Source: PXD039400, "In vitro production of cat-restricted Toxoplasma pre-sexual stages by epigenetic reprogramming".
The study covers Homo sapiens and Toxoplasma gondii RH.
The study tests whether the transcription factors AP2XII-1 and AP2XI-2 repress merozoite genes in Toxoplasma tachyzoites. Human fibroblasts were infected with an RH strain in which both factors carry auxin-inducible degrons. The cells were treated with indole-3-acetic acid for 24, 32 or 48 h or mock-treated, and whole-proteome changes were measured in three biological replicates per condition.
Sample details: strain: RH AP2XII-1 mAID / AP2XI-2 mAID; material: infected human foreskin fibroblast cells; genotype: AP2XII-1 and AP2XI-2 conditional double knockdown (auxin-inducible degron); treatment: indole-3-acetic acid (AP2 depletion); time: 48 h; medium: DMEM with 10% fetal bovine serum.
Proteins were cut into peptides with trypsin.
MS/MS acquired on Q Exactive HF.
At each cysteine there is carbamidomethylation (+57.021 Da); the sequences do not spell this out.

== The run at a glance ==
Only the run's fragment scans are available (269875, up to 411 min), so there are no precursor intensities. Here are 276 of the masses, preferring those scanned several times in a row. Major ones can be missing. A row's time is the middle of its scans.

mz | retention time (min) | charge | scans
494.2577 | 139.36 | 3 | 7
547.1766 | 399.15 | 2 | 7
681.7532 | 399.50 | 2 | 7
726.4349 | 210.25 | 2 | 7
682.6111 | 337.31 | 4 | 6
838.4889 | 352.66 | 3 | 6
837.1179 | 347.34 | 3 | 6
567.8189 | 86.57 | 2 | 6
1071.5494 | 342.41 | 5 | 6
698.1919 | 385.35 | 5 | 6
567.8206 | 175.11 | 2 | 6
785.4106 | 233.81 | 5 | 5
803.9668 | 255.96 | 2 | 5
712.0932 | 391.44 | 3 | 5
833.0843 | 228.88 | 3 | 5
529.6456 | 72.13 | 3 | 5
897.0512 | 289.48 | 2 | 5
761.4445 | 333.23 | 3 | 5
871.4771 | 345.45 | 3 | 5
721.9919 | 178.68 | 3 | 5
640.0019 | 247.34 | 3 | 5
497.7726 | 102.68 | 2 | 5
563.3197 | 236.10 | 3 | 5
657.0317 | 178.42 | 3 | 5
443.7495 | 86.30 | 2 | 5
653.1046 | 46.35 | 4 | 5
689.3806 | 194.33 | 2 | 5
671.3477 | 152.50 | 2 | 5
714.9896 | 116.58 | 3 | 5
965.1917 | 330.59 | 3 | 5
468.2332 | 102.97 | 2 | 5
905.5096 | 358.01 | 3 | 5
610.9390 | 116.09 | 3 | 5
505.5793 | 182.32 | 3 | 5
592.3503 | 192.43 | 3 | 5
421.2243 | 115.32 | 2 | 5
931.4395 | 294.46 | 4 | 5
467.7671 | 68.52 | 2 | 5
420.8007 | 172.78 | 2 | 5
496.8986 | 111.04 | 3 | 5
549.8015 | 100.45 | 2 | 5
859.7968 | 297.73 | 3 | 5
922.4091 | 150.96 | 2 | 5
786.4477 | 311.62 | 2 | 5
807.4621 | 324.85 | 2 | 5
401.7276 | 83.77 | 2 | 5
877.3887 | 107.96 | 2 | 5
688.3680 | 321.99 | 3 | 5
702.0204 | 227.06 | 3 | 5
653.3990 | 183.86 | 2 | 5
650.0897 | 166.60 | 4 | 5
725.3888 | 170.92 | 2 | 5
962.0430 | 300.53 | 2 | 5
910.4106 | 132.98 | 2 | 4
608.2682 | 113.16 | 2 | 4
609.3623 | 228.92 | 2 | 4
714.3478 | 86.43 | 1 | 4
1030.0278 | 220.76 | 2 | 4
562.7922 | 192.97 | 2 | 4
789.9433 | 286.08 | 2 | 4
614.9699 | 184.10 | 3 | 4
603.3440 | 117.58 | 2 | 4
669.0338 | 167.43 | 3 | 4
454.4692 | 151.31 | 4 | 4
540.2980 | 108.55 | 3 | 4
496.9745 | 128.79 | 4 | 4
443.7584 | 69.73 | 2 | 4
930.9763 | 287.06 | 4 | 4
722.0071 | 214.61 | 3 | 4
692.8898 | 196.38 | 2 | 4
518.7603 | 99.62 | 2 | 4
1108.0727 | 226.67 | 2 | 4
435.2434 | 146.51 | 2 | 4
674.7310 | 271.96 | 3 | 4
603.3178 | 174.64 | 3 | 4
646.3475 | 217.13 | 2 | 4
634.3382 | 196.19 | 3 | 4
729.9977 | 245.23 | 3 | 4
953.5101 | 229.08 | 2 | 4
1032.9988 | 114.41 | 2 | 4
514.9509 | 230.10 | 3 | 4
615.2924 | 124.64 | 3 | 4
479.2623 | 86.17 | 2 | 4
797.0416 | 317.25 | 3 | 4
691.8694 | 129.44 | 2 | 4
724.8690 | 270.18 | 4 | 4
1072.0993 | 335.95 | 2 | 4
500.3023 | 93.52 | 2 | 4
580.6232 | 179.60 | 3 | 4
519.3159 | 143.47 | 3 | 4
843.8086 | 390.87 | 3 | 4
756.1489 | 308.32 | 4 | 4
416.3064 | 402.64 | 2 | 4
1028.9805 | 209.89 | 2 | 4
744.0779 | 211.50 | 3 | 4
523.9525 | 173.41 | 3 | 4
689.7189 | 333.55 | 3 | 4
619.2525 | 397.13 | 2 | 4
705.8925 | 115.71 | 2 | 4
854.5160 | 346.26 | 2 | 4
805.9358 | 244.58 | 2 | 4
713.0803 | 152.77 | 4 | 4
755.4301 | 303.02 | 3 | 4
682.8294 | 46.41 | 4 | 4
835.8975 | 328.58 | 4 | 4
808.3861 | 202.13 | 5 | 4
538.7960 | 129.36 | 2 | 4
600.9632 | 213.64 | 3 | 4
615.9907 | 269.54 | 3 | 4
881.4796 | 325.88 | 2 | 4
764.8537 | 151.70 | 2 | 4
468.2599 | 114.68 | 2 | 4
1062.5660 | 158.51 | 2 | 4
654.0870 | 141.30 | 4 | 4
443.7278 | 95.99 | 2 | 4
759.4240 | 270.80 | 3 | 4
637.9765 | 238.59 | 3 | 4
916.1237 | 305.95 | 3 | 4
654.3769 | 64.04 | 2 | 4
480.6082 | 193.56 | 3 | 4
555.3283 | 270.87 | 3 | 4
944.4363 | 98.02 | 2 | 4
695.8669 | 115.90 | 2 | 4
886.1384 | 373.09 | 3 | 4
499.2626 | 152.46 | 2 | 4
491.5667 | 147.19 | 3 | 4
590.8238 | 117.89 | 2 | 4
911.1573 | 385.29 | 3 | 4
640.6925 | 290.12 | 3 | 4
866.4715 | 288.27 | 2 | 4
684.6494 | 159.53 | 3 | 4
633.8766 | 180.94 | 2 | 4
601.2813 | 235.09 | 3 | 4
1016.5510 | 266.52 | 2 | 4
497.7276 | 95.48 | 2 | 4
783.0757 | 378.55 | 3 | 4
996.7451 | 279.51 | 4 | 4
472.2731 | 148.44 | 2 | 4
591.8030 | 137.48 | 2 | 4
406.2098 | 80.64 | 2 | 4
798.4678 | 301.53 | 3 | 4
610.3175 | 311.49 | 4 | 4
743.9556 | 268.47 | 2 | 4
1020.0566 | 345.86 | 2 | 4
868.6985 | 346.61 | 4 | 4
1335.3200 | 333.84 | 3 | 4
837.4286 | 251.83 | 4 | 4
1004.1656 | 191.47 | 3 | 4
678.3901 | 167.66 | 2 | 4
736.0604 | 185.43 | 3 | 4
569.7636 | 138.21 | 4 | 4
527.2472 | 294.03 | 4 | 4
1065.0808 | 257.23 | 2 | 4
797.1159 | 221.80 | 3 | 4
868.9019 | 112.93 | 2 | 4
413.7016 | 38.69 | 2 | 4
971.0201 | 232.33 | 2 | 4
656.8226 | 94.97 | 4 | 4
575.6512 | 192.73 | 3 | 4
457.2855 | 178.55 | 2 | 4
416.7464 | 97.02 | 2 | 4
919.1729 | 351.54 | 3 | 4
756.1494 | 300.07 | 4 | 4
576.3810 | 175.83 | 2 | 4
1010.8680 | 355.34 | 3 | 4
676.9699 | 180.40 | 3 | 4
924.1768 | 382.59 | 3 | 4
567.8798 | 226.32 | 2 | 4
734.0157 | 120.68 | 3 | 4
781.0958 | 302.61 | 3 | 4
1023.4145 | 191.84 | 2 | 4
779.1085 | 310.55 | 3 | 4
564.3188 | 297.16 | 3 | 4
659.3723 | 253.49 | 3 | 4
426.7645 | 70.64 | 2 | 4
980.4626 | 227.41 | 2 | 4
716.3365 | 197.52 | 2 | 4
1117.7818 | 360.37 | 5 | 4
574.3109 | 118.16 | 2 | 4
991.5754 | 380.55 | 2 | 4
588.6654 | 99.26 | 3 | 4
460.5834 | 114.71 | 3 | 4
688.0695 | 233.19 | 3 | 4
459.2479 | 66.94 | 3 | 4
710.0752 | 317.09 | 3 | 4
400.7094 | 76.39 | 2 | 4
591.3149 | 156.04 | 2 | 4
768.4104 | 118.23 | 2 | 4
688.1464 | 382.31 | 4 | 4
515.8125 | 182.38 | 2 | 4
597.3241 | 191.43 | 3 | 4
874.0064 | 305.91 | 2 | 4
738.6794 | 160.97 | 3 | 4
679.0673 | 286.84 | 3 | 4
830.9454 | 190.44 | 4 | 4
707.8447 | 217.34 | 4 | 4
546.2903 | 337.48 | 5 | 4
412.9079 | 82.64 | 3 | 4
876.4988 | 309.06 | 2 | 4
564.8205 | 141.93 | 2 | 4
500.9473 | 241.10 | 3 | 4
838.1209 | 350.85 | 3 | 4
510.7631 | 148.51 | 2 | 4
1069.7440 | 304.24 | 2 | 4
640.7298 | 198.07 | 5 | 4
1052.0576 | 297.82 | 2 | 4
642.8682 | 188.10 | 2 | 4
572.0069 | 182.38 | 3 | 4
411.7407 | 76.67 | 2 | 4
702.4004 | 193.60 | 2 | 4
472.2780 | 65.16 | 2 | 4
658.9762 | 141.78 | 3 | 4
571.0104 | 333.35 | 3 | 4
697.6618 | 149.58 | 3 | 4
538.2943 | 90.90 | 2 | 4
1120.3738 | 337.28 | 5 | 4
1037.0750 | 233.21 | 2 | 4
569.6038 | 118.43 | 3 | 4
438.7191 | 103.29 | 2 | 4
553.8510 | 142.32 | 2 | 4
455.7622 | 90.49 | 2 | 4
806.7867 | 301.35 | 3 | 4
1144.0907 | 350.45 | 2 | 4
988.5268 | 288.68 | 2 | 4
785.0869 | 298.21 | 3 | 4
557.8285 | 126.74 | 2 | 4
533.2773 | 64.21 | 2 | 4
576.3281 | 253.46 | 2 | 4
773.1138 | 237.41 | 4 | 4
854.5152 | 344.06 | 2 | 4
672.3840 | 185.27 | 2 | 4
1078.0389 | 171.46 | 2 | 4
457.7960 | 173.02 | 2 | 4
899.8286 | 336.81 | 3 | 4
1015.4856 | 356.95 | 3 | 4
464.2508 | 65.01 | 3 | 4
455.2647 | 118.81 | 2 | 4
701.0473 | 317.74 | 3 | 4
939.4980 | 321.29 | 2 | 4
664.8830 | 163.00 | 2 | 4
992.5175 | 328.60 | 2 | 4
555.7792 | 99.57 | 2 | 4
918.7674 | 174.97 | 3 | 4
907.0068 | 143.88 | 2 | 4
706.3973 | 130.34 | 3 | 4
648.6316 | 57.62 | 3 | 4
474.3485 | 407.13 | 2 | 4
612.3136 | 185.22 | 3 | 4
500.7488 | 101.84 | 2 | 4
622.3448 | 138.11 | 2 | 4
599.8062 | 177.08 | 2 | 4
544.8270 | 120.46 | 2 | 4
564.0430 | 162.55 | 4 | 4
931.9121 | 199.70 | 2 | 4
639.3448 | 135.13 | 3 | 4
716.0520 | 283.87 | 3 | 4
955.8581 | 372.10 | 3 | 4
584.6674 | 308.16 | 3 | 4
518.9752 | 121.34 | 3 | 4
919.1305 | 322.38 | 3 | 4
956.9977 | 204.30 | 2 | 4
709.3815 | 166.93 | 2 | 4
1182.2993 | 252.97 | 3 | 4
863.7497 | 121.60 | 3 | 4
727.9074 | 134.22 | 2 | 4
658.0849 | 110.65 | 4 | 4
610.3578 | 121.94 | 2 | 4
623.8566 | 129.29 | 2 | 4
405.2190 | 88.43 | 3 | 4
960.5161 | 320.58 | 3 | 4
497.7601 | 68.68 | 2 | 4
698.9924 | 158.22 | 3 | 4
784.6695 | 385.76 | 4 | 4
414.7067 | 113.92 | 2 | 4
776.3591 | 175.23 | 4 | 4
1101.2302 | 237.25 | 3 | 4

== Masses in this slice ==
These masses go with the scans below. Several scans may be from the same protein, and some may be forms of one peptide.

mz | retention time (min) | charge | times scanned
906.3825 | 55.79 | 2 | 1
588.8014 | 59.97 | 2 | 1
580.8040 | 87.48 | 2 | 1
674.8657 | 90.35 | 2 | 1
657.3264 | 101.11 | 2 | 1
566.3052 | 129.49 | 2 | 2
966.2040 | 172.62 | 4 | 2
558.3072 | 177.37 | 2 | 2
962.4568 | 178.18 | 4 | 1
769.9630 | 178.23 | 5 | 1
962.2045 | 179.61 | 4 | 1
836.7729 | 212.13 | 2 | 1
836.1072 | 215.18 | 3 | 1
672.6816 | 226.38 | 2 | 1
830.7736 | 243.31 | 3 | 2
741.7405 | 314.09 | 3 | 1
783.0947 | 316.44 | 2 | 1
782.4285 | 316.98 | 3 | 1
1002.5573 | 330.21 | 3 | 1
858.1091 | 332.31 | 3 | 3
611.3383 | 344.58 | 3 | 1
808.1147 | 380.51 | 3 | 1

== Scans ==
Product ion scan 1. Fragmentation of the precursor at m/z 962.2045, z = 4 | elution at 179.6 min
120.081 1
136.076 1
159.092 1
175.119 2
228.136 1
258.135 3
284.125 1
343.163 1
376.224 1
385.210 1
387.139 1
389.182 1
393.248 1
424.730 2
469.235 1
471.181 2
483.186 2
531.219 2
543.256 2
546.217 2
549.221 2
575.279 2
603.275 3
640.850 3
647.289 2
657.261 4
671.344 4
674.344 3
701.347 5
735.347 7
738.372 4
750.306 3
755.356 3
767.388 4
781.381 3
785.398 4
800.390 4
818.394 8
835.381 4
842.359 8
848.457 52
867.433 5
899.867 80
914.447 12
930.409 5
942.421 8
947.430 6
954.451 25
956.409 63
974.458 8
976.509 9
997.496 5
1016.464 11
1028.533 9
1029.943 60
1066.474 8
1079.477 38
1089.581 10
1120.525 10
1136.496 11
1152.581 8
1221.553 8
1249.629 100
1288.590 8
Assigned peaks: y3 393.248, y8 848.457, y8^2 424.730, y9 976.509, b16^2 842.359, b17^2 899.867, b18^2 956.409, b19^2 1029.943, b20^2 1079.477, y3-NH3 376.224, int. VQ 228.136, int. PGE 284.125, int. VQD 343.163, int. GVDL 385.210, int. PGETAF 603.275, imm F 120.081, imm Y 136.076
Leading candidate: AMYAAHGHYHEGDSGVDLFVVQDQEIQPGETAFVK - 90%
Source protein: Deoxyuridine 5'-triphosphate nucleotidohydrolase (BN1205_022400, B6KK00, Toxoplasma gondii)

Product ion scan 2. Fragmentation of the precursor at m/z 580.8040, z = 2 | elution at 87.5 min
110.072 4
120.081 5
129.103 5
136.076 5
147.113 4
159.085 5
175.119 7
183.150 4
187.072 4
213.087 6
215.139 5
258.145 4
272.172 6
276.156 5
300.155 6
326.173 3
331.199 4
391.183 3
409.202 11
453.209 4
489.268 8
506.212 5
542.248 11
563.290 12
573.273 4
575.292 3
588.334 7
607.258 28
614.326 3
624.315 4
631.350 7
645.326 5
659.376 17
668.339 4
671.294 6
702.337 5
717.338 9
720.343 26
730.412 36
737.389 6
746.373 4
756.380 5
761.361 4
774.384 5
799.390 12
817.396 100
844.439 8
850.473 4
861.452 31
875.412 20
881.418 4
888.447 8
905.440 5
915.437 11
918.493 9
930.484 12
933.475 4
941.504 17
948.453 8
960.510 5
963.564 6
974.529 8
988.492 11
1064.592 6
Assigned peaks: y1 147.113, y4 489.268, y5 588.334, y6 659.376, y7 730.412, y8 861.452, y9 974.529, b2 187.072, b3 300.155, b6 573.273, y1-H2O 129.103
Leading candidate: GEIMAAVDNIK - 99%
Source protein: Deoxyuridine 5'-triphosphate nucleotidohydrolase (BN1205_022400, B6KK00, Toxoplasma gondii)

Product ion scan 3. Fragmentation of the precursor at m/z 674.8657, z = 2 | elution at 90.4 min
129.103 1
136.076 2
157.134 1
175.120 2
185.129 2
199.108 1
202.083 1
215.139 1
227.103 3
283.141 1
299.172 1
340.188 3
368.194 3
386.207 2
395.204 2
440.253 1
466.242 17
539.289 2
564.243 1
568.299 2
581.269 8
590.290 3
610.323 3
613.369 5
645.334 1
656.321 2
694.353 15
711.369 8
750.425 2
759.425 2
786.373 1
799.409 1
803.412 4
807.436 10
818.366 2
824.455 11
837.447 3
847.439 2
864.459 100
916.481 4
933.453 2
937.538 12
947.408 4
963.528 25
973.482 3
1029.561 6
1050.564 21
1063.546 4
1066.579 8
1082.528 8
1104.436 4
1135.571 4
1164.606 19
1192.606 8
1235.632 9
Assigned peaks: y1 175.120, y3 395.204, y4 466.242, y5 581.269, y6 694.353, y7 807.436, y8 864.459, y9 963.528, y10 1050.564, y11 1164.606, y12 1235.632, b2 185.129, b3 299.172, b4 386.207, y5-NH3 564.243, y8-NH3 847.439, b4-H2O 368.194, a2 157.134, int. NS 202.083, imm Y 136.076
Leading candidate: LANSVGLIDAGYR - 99%
Source protein: Deoxyuridine 5'-triphosphate nucleotidohydrolase (BN1205_022400, B6KK00, Toxoplasma gondii)

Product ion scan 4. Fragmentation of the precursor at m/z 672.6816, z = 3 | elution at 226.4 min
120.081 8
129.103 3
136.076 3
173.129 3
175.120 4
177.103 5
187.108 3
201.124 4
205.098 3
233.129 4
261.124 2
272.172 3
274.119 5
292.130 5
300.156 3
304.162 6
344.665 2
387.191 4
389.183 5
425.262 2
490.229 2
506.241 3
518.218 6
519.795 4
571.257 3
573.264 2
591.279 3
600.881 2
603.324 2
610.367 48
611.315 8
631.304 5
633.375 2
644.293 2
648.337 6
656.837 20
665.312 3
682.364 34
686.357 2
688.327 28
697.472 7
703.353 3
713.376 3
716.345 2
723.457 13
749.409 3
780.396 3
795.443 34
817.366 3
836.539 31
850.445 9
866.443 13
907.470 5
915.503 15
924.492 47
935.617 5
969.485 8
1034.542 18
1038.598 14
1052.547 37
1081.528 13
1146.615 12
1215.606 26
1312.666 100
Assigned peaks: y1 175.120, y3 425.262, y6 682.364, y7 795.443, y8 924.492, y9 1052.547, y10 1215.606, y11 1312.666, y11^2 656.837, y12^2 713.376, b2 205.098, b3 292.130, b6 591.279, y8-NH3 907.470, y9-H2O 1034.542, b3-H2O 274.119, b6-H2O 573.264, b7-H2O 686.357, a2 177.103, int. SL-CO 173.129, int. SL 201.124, int. PY-CO 233.129, int. PY 261.124, int. LAD 300.156, int. PYQ 389.183, imm F 120.081, imm Y 136.076
Leading candidate: GFSLADIPYQEIAGEHLR - 99%
Source protein: Glypican-6 (GPC6, Q9Y625, Homo sapiens)

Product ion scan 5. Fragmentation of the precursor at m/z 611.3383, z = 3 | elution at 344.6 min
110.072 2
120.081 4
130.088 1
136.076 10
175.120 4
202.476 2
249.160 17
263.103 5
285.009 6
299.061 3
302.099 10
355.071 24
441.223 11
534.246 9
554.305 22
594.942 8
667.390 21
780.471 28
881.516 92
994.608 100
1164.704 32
Assigned peaks: y1 175.120, y3 441.223, y4 554.305, y5 667.390, y6 780.471, y7 881.516, y8 994.608, y10 1164.704, a2 249.160, int. FD 263.103, int. DEG 302.099, imm H 110.072, imm F 120.081, imm Y 136.076
Leading candidate: YIFDEGLLTLLLHER - 99%
Source protein: Uncharacterized protein (BN1205_056300, V4Z8F4, Toxoplasma gondii)

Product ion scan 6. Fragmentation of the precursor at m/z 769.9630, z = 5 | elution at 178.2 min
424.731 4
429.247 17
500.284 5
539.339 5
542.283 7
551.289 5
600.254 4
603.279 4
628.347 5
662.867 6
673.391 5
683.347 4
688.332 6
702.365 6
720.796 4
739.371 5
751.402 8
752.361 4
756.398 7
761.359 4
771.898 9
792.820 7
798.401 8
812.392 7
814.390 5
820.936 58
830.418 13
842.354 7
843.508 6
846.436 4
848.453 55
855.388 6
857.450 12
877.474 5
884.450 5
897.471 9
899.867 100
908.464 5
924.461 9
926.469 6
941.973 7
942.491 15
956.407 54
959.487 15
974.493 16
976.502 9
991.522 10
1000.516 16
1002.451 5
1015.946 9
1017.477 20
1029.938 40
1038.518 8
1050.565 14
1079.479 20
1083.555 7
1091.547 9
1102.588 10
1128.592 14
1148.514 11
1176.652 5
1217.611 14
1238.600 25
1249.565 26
Same neutral mass as scan 1, in a different charge state. Shared peaks include that scan's b16^2, b17^2, b18^2, b19^2, b20^2, y8, y8^2 and y9.
Assigned peaks: y7 751.402, y8 848.453, y8^2 424.731, y9 976.502, b13^2 720.796, b15^2 792.820, b16^2 842.354, b17^2 899.867, b17^3 600.254, b18^2 956.407, b19^2 1029.938, b20^2 1079.479, y9-NH3 959.487, int. PGETAF 603.279
Leading candidate: AMYAAHGHYHEGDSGVDLFVVQDQEIQPGETAFVK - 90%
Source protein: Deoxyuridine 5'-triphosphate nucleotidohydrolase (BN1205_022400, B6KK00, Toxoplasma gondii)

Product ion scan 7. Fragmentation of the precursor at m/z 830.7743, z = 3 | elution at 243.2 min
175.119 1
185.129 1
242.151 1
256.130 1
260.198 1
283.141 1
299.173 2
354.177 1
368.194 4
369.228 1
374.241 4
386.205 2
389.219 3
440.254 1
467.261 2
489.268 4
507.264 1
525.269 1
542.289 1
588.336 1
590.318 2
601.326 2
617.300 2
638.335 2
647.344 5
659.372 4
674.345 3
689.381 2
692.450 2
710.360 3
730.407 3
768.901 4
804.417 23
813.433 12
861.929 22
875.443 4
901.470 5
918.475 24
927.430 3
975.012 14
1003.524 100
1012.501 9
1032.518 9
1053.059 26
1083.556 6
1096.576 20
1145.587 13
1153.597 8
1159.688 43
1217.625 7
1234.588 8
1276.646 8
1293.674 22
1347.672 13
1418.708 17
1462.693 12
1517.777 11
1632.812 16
Compared with scan 3, the neutral mass is about 1141.58 Da heavier. The peaks in common include that scan's b2, b3 and b4.
Assigned peaks: y2 260.198, y3 374.241, y4 489.268, y5 588.336, y6 659.372, y7 730.407, y14^2 768.901, y15^2 804.417, y16^2 861.929, y17^2 918.475, y18^2 975.012, y19^2 1003.524, y20^2 1053.059, y21^2 1096.576, y22^2 1153.597, b2 185.129, b3 299.173, b4 386.205, b4-H2O 368.194, b5-H2O 467.261, b6-NH3 525.269, int. AAV 242.151
Leading candidate: LANSVGLIDAGYRGEIMAAVDNIK - 99%
Source protein: Deoxyuridine 5'-triphosphate nucleotidohydrolase (BN1205_022400, B6KK00, Toxoplasma gondii)

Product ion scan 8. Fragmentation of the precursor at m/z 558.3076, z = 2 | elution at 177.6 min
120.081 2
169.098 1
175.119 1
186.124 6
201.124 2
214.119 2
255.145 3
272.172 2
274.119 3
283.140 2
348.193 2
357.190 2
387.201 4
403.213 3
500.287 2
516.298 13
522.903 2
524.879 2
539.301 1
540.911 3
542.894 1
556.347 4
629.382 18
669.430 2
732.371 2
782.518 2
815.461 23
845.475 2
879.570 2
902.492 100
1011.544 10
Assigned peaks: y1 175.119, y2 272.172, y3 403.213, y4 516.298, y5 629.382, y6 815.461, y7 902.492, b2 214.119, y2-NH3 255.145, b3-H2O 283.140, a2 186.124, int. SW 274.119, int. SWL 387.201, int. SWLI 500.287
Leading candidate: NVSWLIMPR - 99%
Source protein: Deoxyuridine 5'-triphosphate nucleotidohydrolase (BN1205_022400, B6KK00, Toxoplasma gondii)

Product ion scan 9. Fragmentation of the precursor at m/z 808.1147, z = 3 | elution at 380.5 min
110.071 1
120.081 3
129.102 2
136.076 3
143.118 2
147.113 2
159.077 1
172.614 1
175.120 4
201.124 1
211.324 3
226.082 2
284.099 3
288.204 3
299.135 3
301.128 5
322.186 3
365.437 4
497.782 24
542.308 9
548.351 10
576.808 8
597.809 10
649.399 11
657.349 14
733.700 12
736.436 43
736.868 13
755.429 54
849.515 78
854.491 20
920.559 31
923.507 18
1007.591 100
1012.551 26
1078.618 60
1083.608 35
Assigned peaks: y1 175.120, y2 322.186, y4 548.351, y5 649.399, y6 736.436, y7 849.515, y8 920.559, y9 1007.591, y10 1078.618, b7 755.429, b8 854.491, b10 1012.551, b11 1083.608, b11^2 542.308, b9-H2O 923.507, b10-H2O^2 497.782, b12-H2O^2 576.808, int. SA 159.077, int. LS 201.124, imm F 120.081
Leading candidate: KGDLLEVVSAASSSASALSTLIFR - 99%
Source protein: Elongation factor Tu GTP binding domain-containing protein (TGVEG_301380, V4Z7T4, Toxoplasma gondii)

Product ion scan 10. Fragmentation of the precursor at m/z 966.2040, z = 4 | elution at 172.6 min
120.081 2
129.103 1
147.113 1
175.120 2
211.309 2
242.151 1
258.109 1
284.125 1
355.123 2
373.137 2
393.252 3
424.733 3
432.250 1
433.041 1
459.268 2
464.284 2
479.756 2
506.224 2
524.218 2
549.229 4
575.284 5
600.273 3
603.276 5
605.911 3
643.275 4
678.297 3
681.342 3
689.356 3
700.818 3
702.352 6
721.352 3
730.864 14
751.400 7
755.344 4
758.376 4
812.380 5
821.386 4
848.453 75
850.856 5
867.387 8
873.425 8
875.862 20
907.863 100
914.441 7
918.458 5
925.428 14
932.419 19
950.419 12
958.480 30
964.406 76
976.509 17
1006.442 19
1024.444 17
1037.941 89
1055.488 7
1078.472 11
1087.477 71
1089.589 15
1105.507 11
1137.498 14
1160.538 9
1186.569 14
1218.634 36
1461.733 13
Against scan 1, the neutral mass is about 16.00 Da heavier. The peaks in common include scan 1's y3, y8, y8^2 and y9. Moved by the same mass, divided by the ion's charge: scan 1's b17^2 to 907.863, b18^2 to 964.406, b19^2 to 1037.941, b20^2 to 1087.477.
Assigned peaks: y1 147.113, y3 393.252, y4 464.284, y7 751.400, y8 848.453, y8^2 424.733, y9 976.509, y10 1089.589, y11 1218.634, y13 1461.733, b5 524.218, b17^2 907.863, b18^2 964.406, b18^3 643.275, b19^2 1037.941, b20^2 1087.477, y1-H2O 129.103, y9-H2O^2 479.756, b20-H2O^2 1078.472, int. IQ 242.151, int. QE 258.109, int. PGE 284.125, int. DQE-H2O 355.123, int. DQE 373.137, int. PGETAF 603.276, imm F 120.081
Leading candidate: AM(ox)YAAHGHYHEGDSGVDLFVVQDQEIQPGETAFVK - 90%
Source protein: Deoxyuridine 5'-triphosphate nucleotidohydrolase (BN1205_022400, B6KK00, Toxoplasma gondii)

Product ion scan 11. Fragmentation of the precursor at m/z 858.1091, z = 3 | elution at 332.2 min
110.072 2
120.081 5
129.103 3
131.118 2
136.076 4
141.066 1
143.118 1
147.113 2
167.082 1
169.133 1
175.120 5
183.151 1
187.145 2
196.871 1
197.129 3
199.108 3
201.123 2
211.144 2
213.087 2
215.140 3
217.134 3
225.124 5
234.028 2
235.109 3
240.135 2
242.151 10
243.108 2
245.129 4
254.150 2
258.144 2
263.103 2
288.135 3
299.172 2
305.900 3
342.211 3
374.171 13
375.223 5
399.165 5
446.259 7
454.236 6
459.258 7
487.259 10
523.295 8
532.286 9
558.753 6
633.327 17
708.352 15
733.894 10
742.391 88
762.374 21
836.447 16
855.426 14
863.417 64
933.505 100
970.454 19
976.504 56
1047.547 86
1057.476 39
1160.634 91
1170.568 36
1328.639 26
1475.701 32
Assigned peaks: y1 175.120, y7 836.447, y8 933.505, y11 1160.634, y14^2 742.391, b2 263.103, a2 235.109, int. PFE 374.171, int. PFEL 487.259, imm H 110.072, imm F 120.081
Leading candidate: DFPFELIPEPPEGGLPGPWALHR isolated at M+1 - 90%
Another precursor seems to contribute: AAVETAECVNAAIILALTETGQTAR [z=3] - b3 242.151, y5 532.286, y6 633.327, y7 762.374, y8 863.417, y9 976.504, y10 1047.547

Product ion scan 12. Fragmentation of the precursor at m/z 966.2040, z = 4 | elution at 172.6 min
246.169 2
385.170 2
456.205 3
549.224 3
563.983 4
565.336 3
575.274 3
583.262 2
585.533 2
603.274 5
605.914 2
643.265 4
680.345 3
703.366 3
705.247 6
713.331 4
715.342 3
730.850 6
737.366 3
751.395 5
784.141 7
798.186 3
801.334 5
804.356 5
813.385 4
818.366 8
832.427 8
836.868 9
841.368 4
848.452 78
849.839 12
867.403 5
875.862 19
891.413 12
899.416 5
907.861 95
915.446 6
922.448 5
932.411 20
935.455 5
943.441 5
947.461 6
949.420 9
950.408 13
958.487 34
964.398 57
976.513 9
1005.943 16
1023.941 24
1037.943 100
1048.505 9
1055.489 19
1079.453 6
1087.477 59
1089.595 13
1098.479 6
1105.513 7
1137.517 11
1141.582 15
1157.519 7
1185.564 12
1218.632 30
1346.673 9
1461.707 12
Same precursor as scan 10 and at about the same time. The peaks in common include that scan's b19^2, b20^2, y7, y8, y9, y10, y11 and y13.
Assigned peaks: y5 565.336, y7 751.395, y8 848.452, y9 976.513, y10 1089.595, y11 1218.632, y12 1346.673, y13 1461.707, b17^2 907.861, b18^2 964.398, b18^3 643.265, b19^2 1037.943, b20^2 1087.477, y9-H2O 958.487, int. PGET 385.170, int. PGETA 456.205, int. PGETAF 603.274
Leading candidate: AM(ox)YAAHGHYHEGDSGVDLFVVQDQEIQPGETAFVK - 90%
Source protein: Deoxyuridine 5'-triphosphate nucleotidohydrolase (BN1205_022400, B6KK00, Toxoplasma gondii)

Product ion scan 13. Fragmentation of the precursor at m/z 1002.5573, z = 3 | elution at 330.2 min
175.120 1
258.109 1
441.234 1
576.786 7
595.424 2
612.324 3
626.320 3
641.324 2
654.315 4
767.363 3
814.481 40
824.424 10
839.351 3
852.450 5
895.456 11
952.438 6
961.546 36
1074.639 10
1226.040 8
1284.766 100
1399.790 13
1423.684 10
Assigned peaks: y1 175.120, y7 814.481, y8 961.546, y9 1074.639, y11 1284.766, y12 1399.790, b6 654.315, b8 824.424, b9 895.456, b11^2 576.786, b12^2 626.320, int. QE 258.109
Leading candidate: LSTSHQAVAQEVALGLDPLLFPSLQLTR isolated at M+1 - 90%
Source protein: Uncharacterized protein (BN1205_056300, V4Z8F4, Toxoplasma gondii)

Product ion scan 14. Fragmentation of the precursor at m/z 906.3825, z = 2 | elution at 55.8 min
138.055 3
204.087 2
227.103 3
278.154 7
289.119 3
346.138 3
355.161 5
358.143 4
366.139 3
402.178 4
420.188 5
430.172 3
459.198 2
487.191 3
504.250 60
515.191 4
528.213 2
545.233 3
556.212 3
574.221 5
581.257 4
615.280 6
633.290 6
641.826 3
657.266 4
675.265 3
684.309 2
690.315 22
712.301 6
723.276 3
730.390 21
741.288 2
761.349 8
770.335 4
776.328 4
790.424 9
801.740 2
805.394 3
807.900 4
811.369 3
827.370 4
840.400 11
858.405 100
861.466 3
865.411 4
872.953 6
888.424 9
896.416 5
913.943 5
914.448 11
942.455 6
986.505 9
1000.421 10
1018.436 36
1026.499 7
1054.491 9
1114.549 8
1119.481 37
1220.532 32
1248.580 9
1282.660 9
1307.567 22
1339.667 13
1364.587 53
Assigned peaks: y2 278.154, y4 504.250, y5 633.290, y6 690.315, y7 761.349, y8 858.405, y9 1018.436, y10 1119.481, y11 1220.532, y12 1307.567, y13 1364.587, y5-H2O 615.280, y8-H2O 840.400, y9-H2O 1000.421, b5-H2O 430.172, b6-H2O 487.191, b9-H2O 776.328, int. EP 227.103, int. PAGE 355.161, int. PEM 358.143, int. PAGEPE 581.257
Leading candidate: GEGGFGSTTCPAGEPEMK - 99%
Source protein: Deoxyuridine 5'-triphosphate nucleotidohydrolase (BN1205_022400, B6KK00, Toxoplasma gondii)

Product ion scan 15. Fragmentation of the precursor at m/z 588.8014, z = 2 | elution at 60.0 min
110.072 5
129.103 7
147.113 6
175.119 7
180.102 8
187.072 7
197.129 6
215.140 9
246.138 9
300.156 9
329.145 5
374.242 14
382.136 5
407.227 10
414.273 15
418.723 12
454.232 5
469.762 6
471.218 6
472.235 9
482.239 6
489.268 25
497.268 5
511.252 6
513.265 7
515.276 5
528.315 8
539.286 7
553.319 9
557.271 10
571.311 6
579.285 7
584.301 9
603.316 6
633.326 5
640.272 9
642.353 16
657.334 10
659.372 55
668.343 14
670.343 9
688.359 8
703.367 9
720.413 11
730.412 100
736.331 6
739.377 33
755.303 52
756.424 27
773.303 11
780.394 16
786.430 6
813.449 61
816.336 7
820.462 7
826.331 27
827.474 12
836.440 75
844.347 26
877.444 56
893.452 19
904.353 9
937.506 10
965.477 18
Against scan 2, the neutral mass is about 15.99 Da heavier. The peaks in common include scan 2's b2, b3, y1, y4, y6 and y7. Shifted by that mass: that scan's y8 to 877.444.
Assigned peaks: y1 147.113, y3 374.242, y4 489.268, y6 659.372, y7 730.412, y8 877.444, b2 187.072, b3 300.156, y1-H2O 129.103, y5-NH3 571.311, y6-NH3 642.353, y8-CH4SO 813.449, b5-CH4SO 454.232, int. VDN 329.145
Leading candidate: GEIM(ox)AAVDNIK - 99%
Source protein: Deoxyuridine 5'-triphosphate nucleotidohydrolase (BN1205_022400, B6KK00, Toxoplasma gondii)

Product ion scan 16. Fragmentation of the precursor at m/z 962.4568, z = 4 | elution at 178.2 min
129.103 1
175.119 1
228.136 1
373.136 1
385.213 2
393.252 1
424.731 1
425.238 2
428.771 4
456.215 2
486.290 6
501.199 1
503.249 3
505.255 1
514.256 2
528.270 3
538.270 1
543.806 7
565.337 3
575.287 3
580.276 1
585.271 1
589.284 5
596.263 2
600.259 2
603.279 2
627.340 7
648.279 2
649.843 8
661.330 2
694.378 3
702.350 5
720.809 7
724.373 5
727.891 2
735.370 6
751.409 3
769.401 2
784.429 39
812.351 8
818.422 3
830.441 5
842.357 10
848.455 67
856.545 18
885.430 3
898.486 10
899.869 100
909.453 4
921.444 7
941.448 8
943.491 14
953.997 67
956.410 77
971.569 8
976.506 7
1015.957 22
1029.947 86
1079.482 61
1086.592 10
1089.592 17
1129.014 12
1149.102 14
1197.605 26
Assigned peaks: y3 393.252, y5 565.337, y6 694.378, y7 751.409, y8 848.455, y8^2 424.731, y9 976.506, y10 1089.592, b16^2 842.357, b17^2 899.869, b18^2 956.410, b19^2 1029.947, b20^2 1079.482, b21^2 1129.014, y1-H2O 129.103, y8-H2O 830.441, int. VQ 228.136, int. DQE 373.136, int. GVDL 385.213, int. QDQE 501.199, int. PGETAF 603.279
Leading candidate: AMYAAHGHYHEGDSGVDLFVVQDQEIQPGETAFVK isolated at M+1 - 85%
Source protein: Deoxyuridine 5'-triphosphate nucleotidohydrolase (BN1205_022400, B6KK00, Toxoplasma gondii)

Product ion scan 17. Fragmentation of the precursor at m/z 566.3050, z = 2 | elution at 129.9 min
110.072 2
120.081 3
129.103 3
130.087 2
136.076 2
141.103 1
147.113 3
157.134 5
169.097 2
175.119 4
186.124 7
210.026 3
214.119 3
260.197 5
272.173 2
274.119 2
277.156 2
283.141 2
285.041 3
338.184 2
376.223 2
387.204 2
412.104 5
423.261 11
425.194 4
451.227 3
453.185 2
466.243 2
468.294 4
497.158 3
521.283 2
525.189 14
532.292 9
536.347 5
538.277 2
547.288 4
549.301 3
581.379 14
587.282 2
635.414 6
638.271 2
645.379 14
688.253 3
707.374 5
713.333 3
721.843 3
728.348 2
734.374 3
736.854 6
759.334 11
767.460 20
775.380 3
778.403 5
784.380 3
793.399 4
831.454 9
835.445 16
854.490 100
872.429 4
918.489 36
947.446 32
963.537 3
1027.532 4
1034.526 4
Against scan 8, the neutral mass is about 15.99 Da heavier. Shared peaks include scan 8's b2, y1 and y2. Shifted by that mass: that scan's y4 to 532.292, y5 to 645.379, y6 to 831.454, y7 to 918.489.
Assigned peaks: y1 175.119, y2 272.173, y4 532.292, y5 645.379, y6 831.454, y7 918.489, b2 214.119, y4-CH4SO 468.294, y5-CH4SO 581.379, y6-CH4SO 767.460, y7-CH4SO 854.490, b3-H2O 283.141, a2 186.124
Leading candidate: NVSWLIM(ox)PR - 99%
Source protein: Deoxyuridine 5'-triphosphate nucleotidohydrolase (BN1205_022400, B6KK00, Toxoplasma gondii)

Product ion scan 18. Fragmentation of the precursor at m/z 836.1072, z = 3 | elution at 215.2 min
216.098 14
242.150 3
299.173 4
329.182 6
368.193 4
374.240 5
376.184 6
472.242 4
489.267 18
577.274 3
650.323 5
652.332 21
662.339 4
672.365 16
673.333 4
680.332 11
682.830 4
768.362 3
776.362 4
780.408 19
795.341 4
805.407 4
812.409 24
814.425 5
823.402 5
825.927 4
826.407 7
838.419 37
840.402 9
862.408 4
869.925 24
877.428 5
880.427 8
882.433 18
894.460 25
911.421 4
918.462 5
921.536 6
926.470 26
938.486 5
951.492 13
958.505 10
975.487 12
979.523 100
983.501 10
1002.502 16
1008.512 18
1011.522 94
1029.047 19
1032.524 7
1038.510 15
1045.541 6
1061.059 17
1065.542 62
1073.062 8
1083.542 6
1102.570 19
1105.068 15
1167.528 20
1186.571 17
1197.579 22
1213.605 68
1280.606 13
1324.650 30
Compared with scan 7, this peptide measures about 16.00 Da heavier. Shared peaks include scan 7's b3, y3 and y4. Shifted by that mass, divided by the ion's charge: that scan's y15^2 to 812.409, y16^2 to 869.925, y17^2 to 926.470, y19^2 to 1011.522, y20^2 to 1061.059.
Assigned peaks: y3 374.240, y4 489.267, y15^2 812.409, y16^2 869.925, y17^2 926.470, y19^2 1011.522, y20^2 1061.059, b3 299.173, y4-NH3 472.242, y19-CH4SO^2 979.523, b4-H2O 368.193, int. AAV 242.150
Leading candidate: LANSVGLIDAGYRGEIM(ox)AAVDNIK - 90%
Source protein: Deoxyuridine 5'-triphosphate nucleotidohydrolase (BN1205_022400, B6KK00, Toxoplasma gondii)
Another precursor seems to contribute: TNIQFGGLWYLNDK [z=2] - b2 216.098, b3 329.182, y3 376.184, y5 652.332, y7 951.492, y8 1008.512, y9 1065.542

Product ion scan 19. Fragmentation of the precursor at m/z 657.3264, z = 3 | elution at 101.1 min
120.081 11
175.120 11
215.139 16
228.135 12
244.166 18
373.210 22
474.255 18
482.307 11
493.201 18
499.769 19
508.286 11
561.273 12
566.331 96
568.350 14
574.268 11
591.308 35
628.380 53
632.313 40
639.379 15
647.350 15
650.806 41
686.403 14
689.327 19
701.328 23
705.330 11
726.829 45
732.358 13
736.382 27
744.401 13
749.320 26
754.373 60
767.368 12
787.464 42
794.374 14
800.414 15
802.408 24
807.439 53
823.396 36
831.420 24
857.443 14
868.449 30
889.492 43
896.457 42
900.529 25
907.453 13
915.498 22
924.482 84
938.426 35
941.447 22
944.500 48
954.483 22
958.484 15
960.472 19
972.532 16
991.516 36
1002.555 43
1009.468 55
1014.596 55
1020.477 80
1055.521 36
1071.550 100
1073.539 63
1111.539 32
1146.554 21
Assigned peaks: y1 175.120, y7 823.396, y8 938.426, y9 1009.468, y12^2 650.806, y13^2 701.328, b2 228.135, b8-NH3 807.439, b9-NH3 944.500, imm F 120.081
Leading candidate: INIIDTPGHADFSGEVER - 90%
Source protein: Elongation factor Tu GTP binding domain-containing protein (TGVEG_301380, V4Z7T4, Toxoplasma gondii)

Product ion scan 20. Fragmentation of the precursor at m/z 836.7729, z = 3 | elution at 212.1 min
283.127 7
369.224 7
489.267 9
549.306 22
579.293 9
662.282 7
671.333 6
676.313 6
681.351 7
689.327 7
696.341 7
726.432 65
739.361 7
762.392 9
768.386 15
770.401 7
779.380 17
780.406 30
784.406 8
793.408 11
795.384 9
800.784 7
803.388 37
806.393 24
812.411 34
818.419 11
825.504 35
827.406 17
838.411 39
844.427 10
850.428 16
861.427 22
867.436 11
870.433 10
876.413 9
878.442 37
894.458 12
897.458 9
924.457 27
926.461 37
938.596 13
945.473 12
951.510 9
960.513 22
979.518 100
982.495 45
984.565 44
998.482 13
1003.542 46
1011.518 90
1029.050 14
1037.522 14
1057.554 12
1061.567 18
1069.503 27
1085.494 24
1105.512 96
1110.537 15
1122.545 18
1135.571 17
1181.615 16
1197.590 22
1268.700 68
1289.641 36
Assigned peaks: y4 489.267, y15^2 812.411, y17^2 926.461, y19^2 1011.518, b18^2 924.457, y12-CH4SO 1268.700, y14-NH3^2 768.386, y15-CH4SO^2 780.406, y19-CH4SO^2 979.518
Leading candidate: LANSVGLIDAGYRGEIM(ox)AAVDNIK isolated at M+2 - 45%; alternatively LAN(deam)SVGLIDAGYRGEIM(ox)AAVDNIK isolated at M+1 - 15%
Source protein: Deoxyuridine 5'-triphosphate nucleotidohydrolase (BN1205_022400, B6KK00, Toxoplasma gondii), if the peptide is right

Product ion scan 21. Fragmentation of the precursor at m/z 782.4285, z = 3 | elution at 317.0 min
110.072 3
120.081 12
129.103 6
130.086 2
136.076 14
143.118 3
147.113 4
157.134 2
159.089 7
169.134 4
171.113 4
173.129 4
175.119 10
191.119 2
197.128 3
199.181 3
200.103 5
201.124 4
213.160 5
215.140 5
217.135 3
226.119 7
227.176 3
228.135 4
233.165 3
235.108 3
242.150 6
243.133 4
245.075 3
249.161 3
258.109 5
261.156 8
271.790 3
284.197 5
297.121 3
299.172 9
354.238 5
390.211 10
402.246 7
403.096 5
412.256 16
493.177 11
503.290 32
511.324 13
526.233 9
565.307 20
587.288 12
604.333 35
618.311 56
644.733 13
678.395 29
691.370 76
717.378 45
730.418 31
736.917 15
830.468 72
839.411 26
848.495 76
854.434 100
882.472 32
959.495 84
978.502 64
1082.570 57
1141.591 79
Assigned peaks: y1 147.113, y2 261.156, y5 618.311, y6 717.378, y7 830.468, y8 959.495, b2 213.160, b4 412.256, b5 511.324, y1-H2O 129.103, y1-NH3 130.086, int. AVA 242.150, int. VQA 299.172, imm F 120.081
Leading candidate: IVQAVAFSGEGITLELVDELNK - 99%
Source protein: Deoxyuridine 5'-triphosphate nucleotidohydrolase (BN1205_022400, B6KK00, Toxoplasma gondii)

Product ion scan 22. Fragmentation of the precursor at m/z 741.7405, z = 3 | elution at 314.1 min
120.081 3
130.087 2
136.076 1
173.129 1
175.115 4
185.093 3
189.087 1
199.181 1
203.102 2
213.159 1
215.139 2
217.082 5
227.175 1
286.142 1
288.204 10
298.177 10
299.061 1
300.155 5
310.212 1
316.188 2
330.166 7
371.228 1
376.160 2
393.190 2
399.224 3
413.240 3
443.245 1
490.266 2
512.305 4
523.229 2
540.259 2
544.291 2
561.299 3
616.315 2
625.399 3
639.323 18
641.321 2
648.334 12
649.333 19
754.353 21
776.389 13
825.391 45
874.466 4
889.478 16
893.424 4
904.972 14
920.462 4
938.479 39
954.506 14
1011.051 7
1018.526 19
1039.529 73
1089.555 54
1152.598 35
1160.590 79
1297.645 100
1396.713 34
Assigned peaks: y2 288.204, y4 490.266, y5 561.299, y6 648.334, y7 776.389, y8 889.478, y9 1018.526, y10 1089.555, y11 1160.590, y12 1297.645, y12^2 649.333, y13 1396.713, y17^2 904.972, y18^2 954.506, y19^2 1011.051, b2 203.102, b3 316.188, b2-H2O 185.093, b3-H2O 298.177, int. LL-CO 199.181, int. LV 213.159, int. TL 215.139, int. LL 227.175, int. VDA 286.142, int. DAL 300.155, int. LVDA 399.224, int. DALL 413.240
Leading candidate: TTLVDALLVHAAELQSASDLR - 99%
Source protein: Elongation factor Tu GTP binding domain-containing protein (TGVEG_301380, V4Z7T4, Toxoplasma gondii)

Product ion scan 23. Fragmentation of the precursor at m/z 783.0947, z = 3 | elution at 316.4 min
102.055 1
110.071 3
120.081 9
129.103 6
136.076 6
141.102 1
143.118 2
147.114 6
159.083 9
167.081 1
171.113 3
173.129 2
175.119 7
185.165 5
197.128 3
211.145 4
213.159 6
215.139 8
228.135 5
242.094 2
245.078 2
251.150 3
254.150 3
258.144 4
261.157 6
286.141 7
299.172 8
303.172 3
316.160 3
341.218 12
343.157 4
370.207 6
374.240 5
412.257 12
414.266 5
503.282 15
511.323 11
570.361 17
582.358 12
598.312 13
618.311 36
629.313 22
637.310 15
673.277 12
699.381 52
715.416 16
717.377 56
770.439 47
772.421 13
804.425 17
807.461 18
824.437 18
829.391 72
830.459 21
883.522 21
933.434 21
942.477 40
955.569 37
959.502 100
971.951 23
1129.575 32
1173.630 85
Assigned peaks: y1 147.114, y2 261.157, y3 374.240, y4 503.282, y5 618.311, y6 717.377, y7 830.459, y8 959.502, y10 1173.630, b2 213.159, b3 341.218, b4 412.257, b5 511.323, b6 582.358, y1-H2O 129.103, y8-NH3 942.477, a2 185.165, int. AV-CO 143.118, int. AV 171.113, int. IT-H2O 197.128, int. IT 215.139, int. VQ 228.135, int. DE 245.078, int. VQA 299.172, int. QAVA 370.207, imm E 102.055, imm F 120.081
Leading candidate: IVQAVAFSGEGITLELVDELNK isolated at M+2 - 99%
Source protein: Deoxyuridine 5'-triphosphate nucleotidohydrolase (BN1205_022400, B6KK00, Toxoplasma gondii)

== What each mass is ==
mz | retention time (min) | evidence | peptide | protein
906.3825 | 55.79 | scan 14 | GEGGFGSTTCPAGEPEMK | Deoxyuridine 5'-triphosphate nucleotidohydrolase (B6KK00)
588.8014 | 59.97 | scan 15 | GEIM(ox)AAVDNIK | Deoxyuridine 5'-triphosphate nucleotidohydrolase (B6KK00)
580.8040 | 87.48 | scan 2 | GEIMAAVDNIK | Deoxyuridine 5'-triphosphate nucleotidohydrolase (B6KK00)
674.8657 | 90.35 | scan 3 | LANSVGLIDAGYR | Deoxyuridine 5'-triphosphate nucleotidohydrolase (B6KK00)
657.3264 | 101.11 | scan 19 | INIIDTPGHADFSGEVER | Elongation factor Tu GTP binding domain-containing protein (V4Z7T4)
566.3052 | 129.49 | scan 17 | NVSWLIM(ox)PR | Deoxyuridine 5'-triphosphate nucleotidohydrolase (B6KK00)
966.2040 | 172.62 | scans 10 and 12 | AM(ox)YAAHGHYHEGDSGVDLFVVQDQEIQPGETAFVK | Deoxyuridine 5'-triphosphate nucleotidohydrolase (B6KK00)
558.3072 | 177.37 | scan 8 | NVSWLIMPR | Deoxyuridine 5'-triphosphate nucleotidohydrolase (B6KK00)
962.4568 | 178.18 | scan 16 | AMYAAHGHYHEGDSGVDLFVVQDQEIQPGETAFVK isolated at M+1 | Deoxyuridine 5'-triphosphate nucleotidohydrolase (B6KK00)
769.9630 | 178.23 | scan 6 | AMYAAHGHYHEGDSGVDLFVVQDQEIQPGETAFVK | Deoxyuridine 5'-triphosphate nucleotidohydrolase (B6KK00)
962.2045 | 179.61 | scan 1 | AMYAAHGHYHEGDSGVDLFVVQDQEIQPGETAFVK | Deoxyuridine 5'-triphosphate nucleotidohydrolase (B6KK00)
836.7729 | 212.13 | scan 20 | LANSVGLIDAGYRGEIM(ox)AAVDNIK isolated at M+2 (only a guess) | Deoxyuridine 5'-triphosphate nucleotidohydrolase (B6KK00), if the peptide is right
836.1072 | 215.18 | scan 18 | LANSVGLIDAGYRGEIM(ox)AAVDNIK | Deoxyuridine 5'-triphosphate nucleotidohydrolase (B6KK00)
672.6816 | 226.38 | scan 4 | GFSLADIPYQEIAGEHLR | GPC6
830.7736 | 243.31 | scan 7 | LANSVGLIDAGYRGEIMAAVDNIK | Deoxyuridine 5'-triphosphate nucleotidohydrolase (B6KK00)
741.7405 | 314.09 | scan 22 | TTLVDALLVHAAELQSASDLR | Elongation factor Tu GTP binding domain-containing protein (V4Z7T4)
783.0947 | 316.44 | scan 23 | IVQAVAFSGEGITLELVDELNK isolated at M+2 | Deoxyuridine 5'-triphosphate nucleotidohydrolase (B6KK00)
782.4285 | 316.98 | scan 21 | IVQAVAFSGEGITLELVDELNK | Deoxyuridine 5'-triphosphate nucleotidohydrolase (B6KK00)
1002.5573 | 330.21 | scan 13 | LSTSHQAVAQEVALGLDPLLFPSLQLTR isolated at M+1 | Uncharacterized protein (V4Z8F4)
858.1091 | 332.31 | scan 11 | DFPFELIPEPPEGGLPGPWALHR isolated at M+1 | -
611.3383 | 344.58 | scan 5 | YIFDEGLLTLLLHER | Uncharacterized protein (V4Z8F4)
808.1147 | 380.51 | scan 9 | KGDLLEVVSAASSSASALSTLIFR | Elongation factor Tu GTP binding domain-containing protein (V4Z7T4)

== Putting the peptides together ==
- Scans 1, 2, 3, 6, 7, 8, 10, 12, 14, 15, 16, 17, 18, 21 and 23: 7 peptides of Deoxyuridine 5'-triphosphate nucleotidohydrolase (BN1205_022400, B6KK00, Toxoplasma gondii). These scans cover residues 14-48, 67-75, 85-108, 120-141 and 145-162 of its 170 residues. Scan 20 may belong here too.
- Scans 5 and 13: 2 peptides of Uncharacterized protein (BN1205_056300, V4Z8F4, Toxoplasma gondii). These scans cover residues 226-240 and 376-403 of its 466 residues.
- Scans 9, 19 and 22: 3 peptides of Elongation factor Tu GTP binding domain-containing protein (TGVEG_301380, V4Z7T4, Toxoplasma gondii). These scans cover residues 542-562, 605-622 and 1092-1115 of its 1331 residues.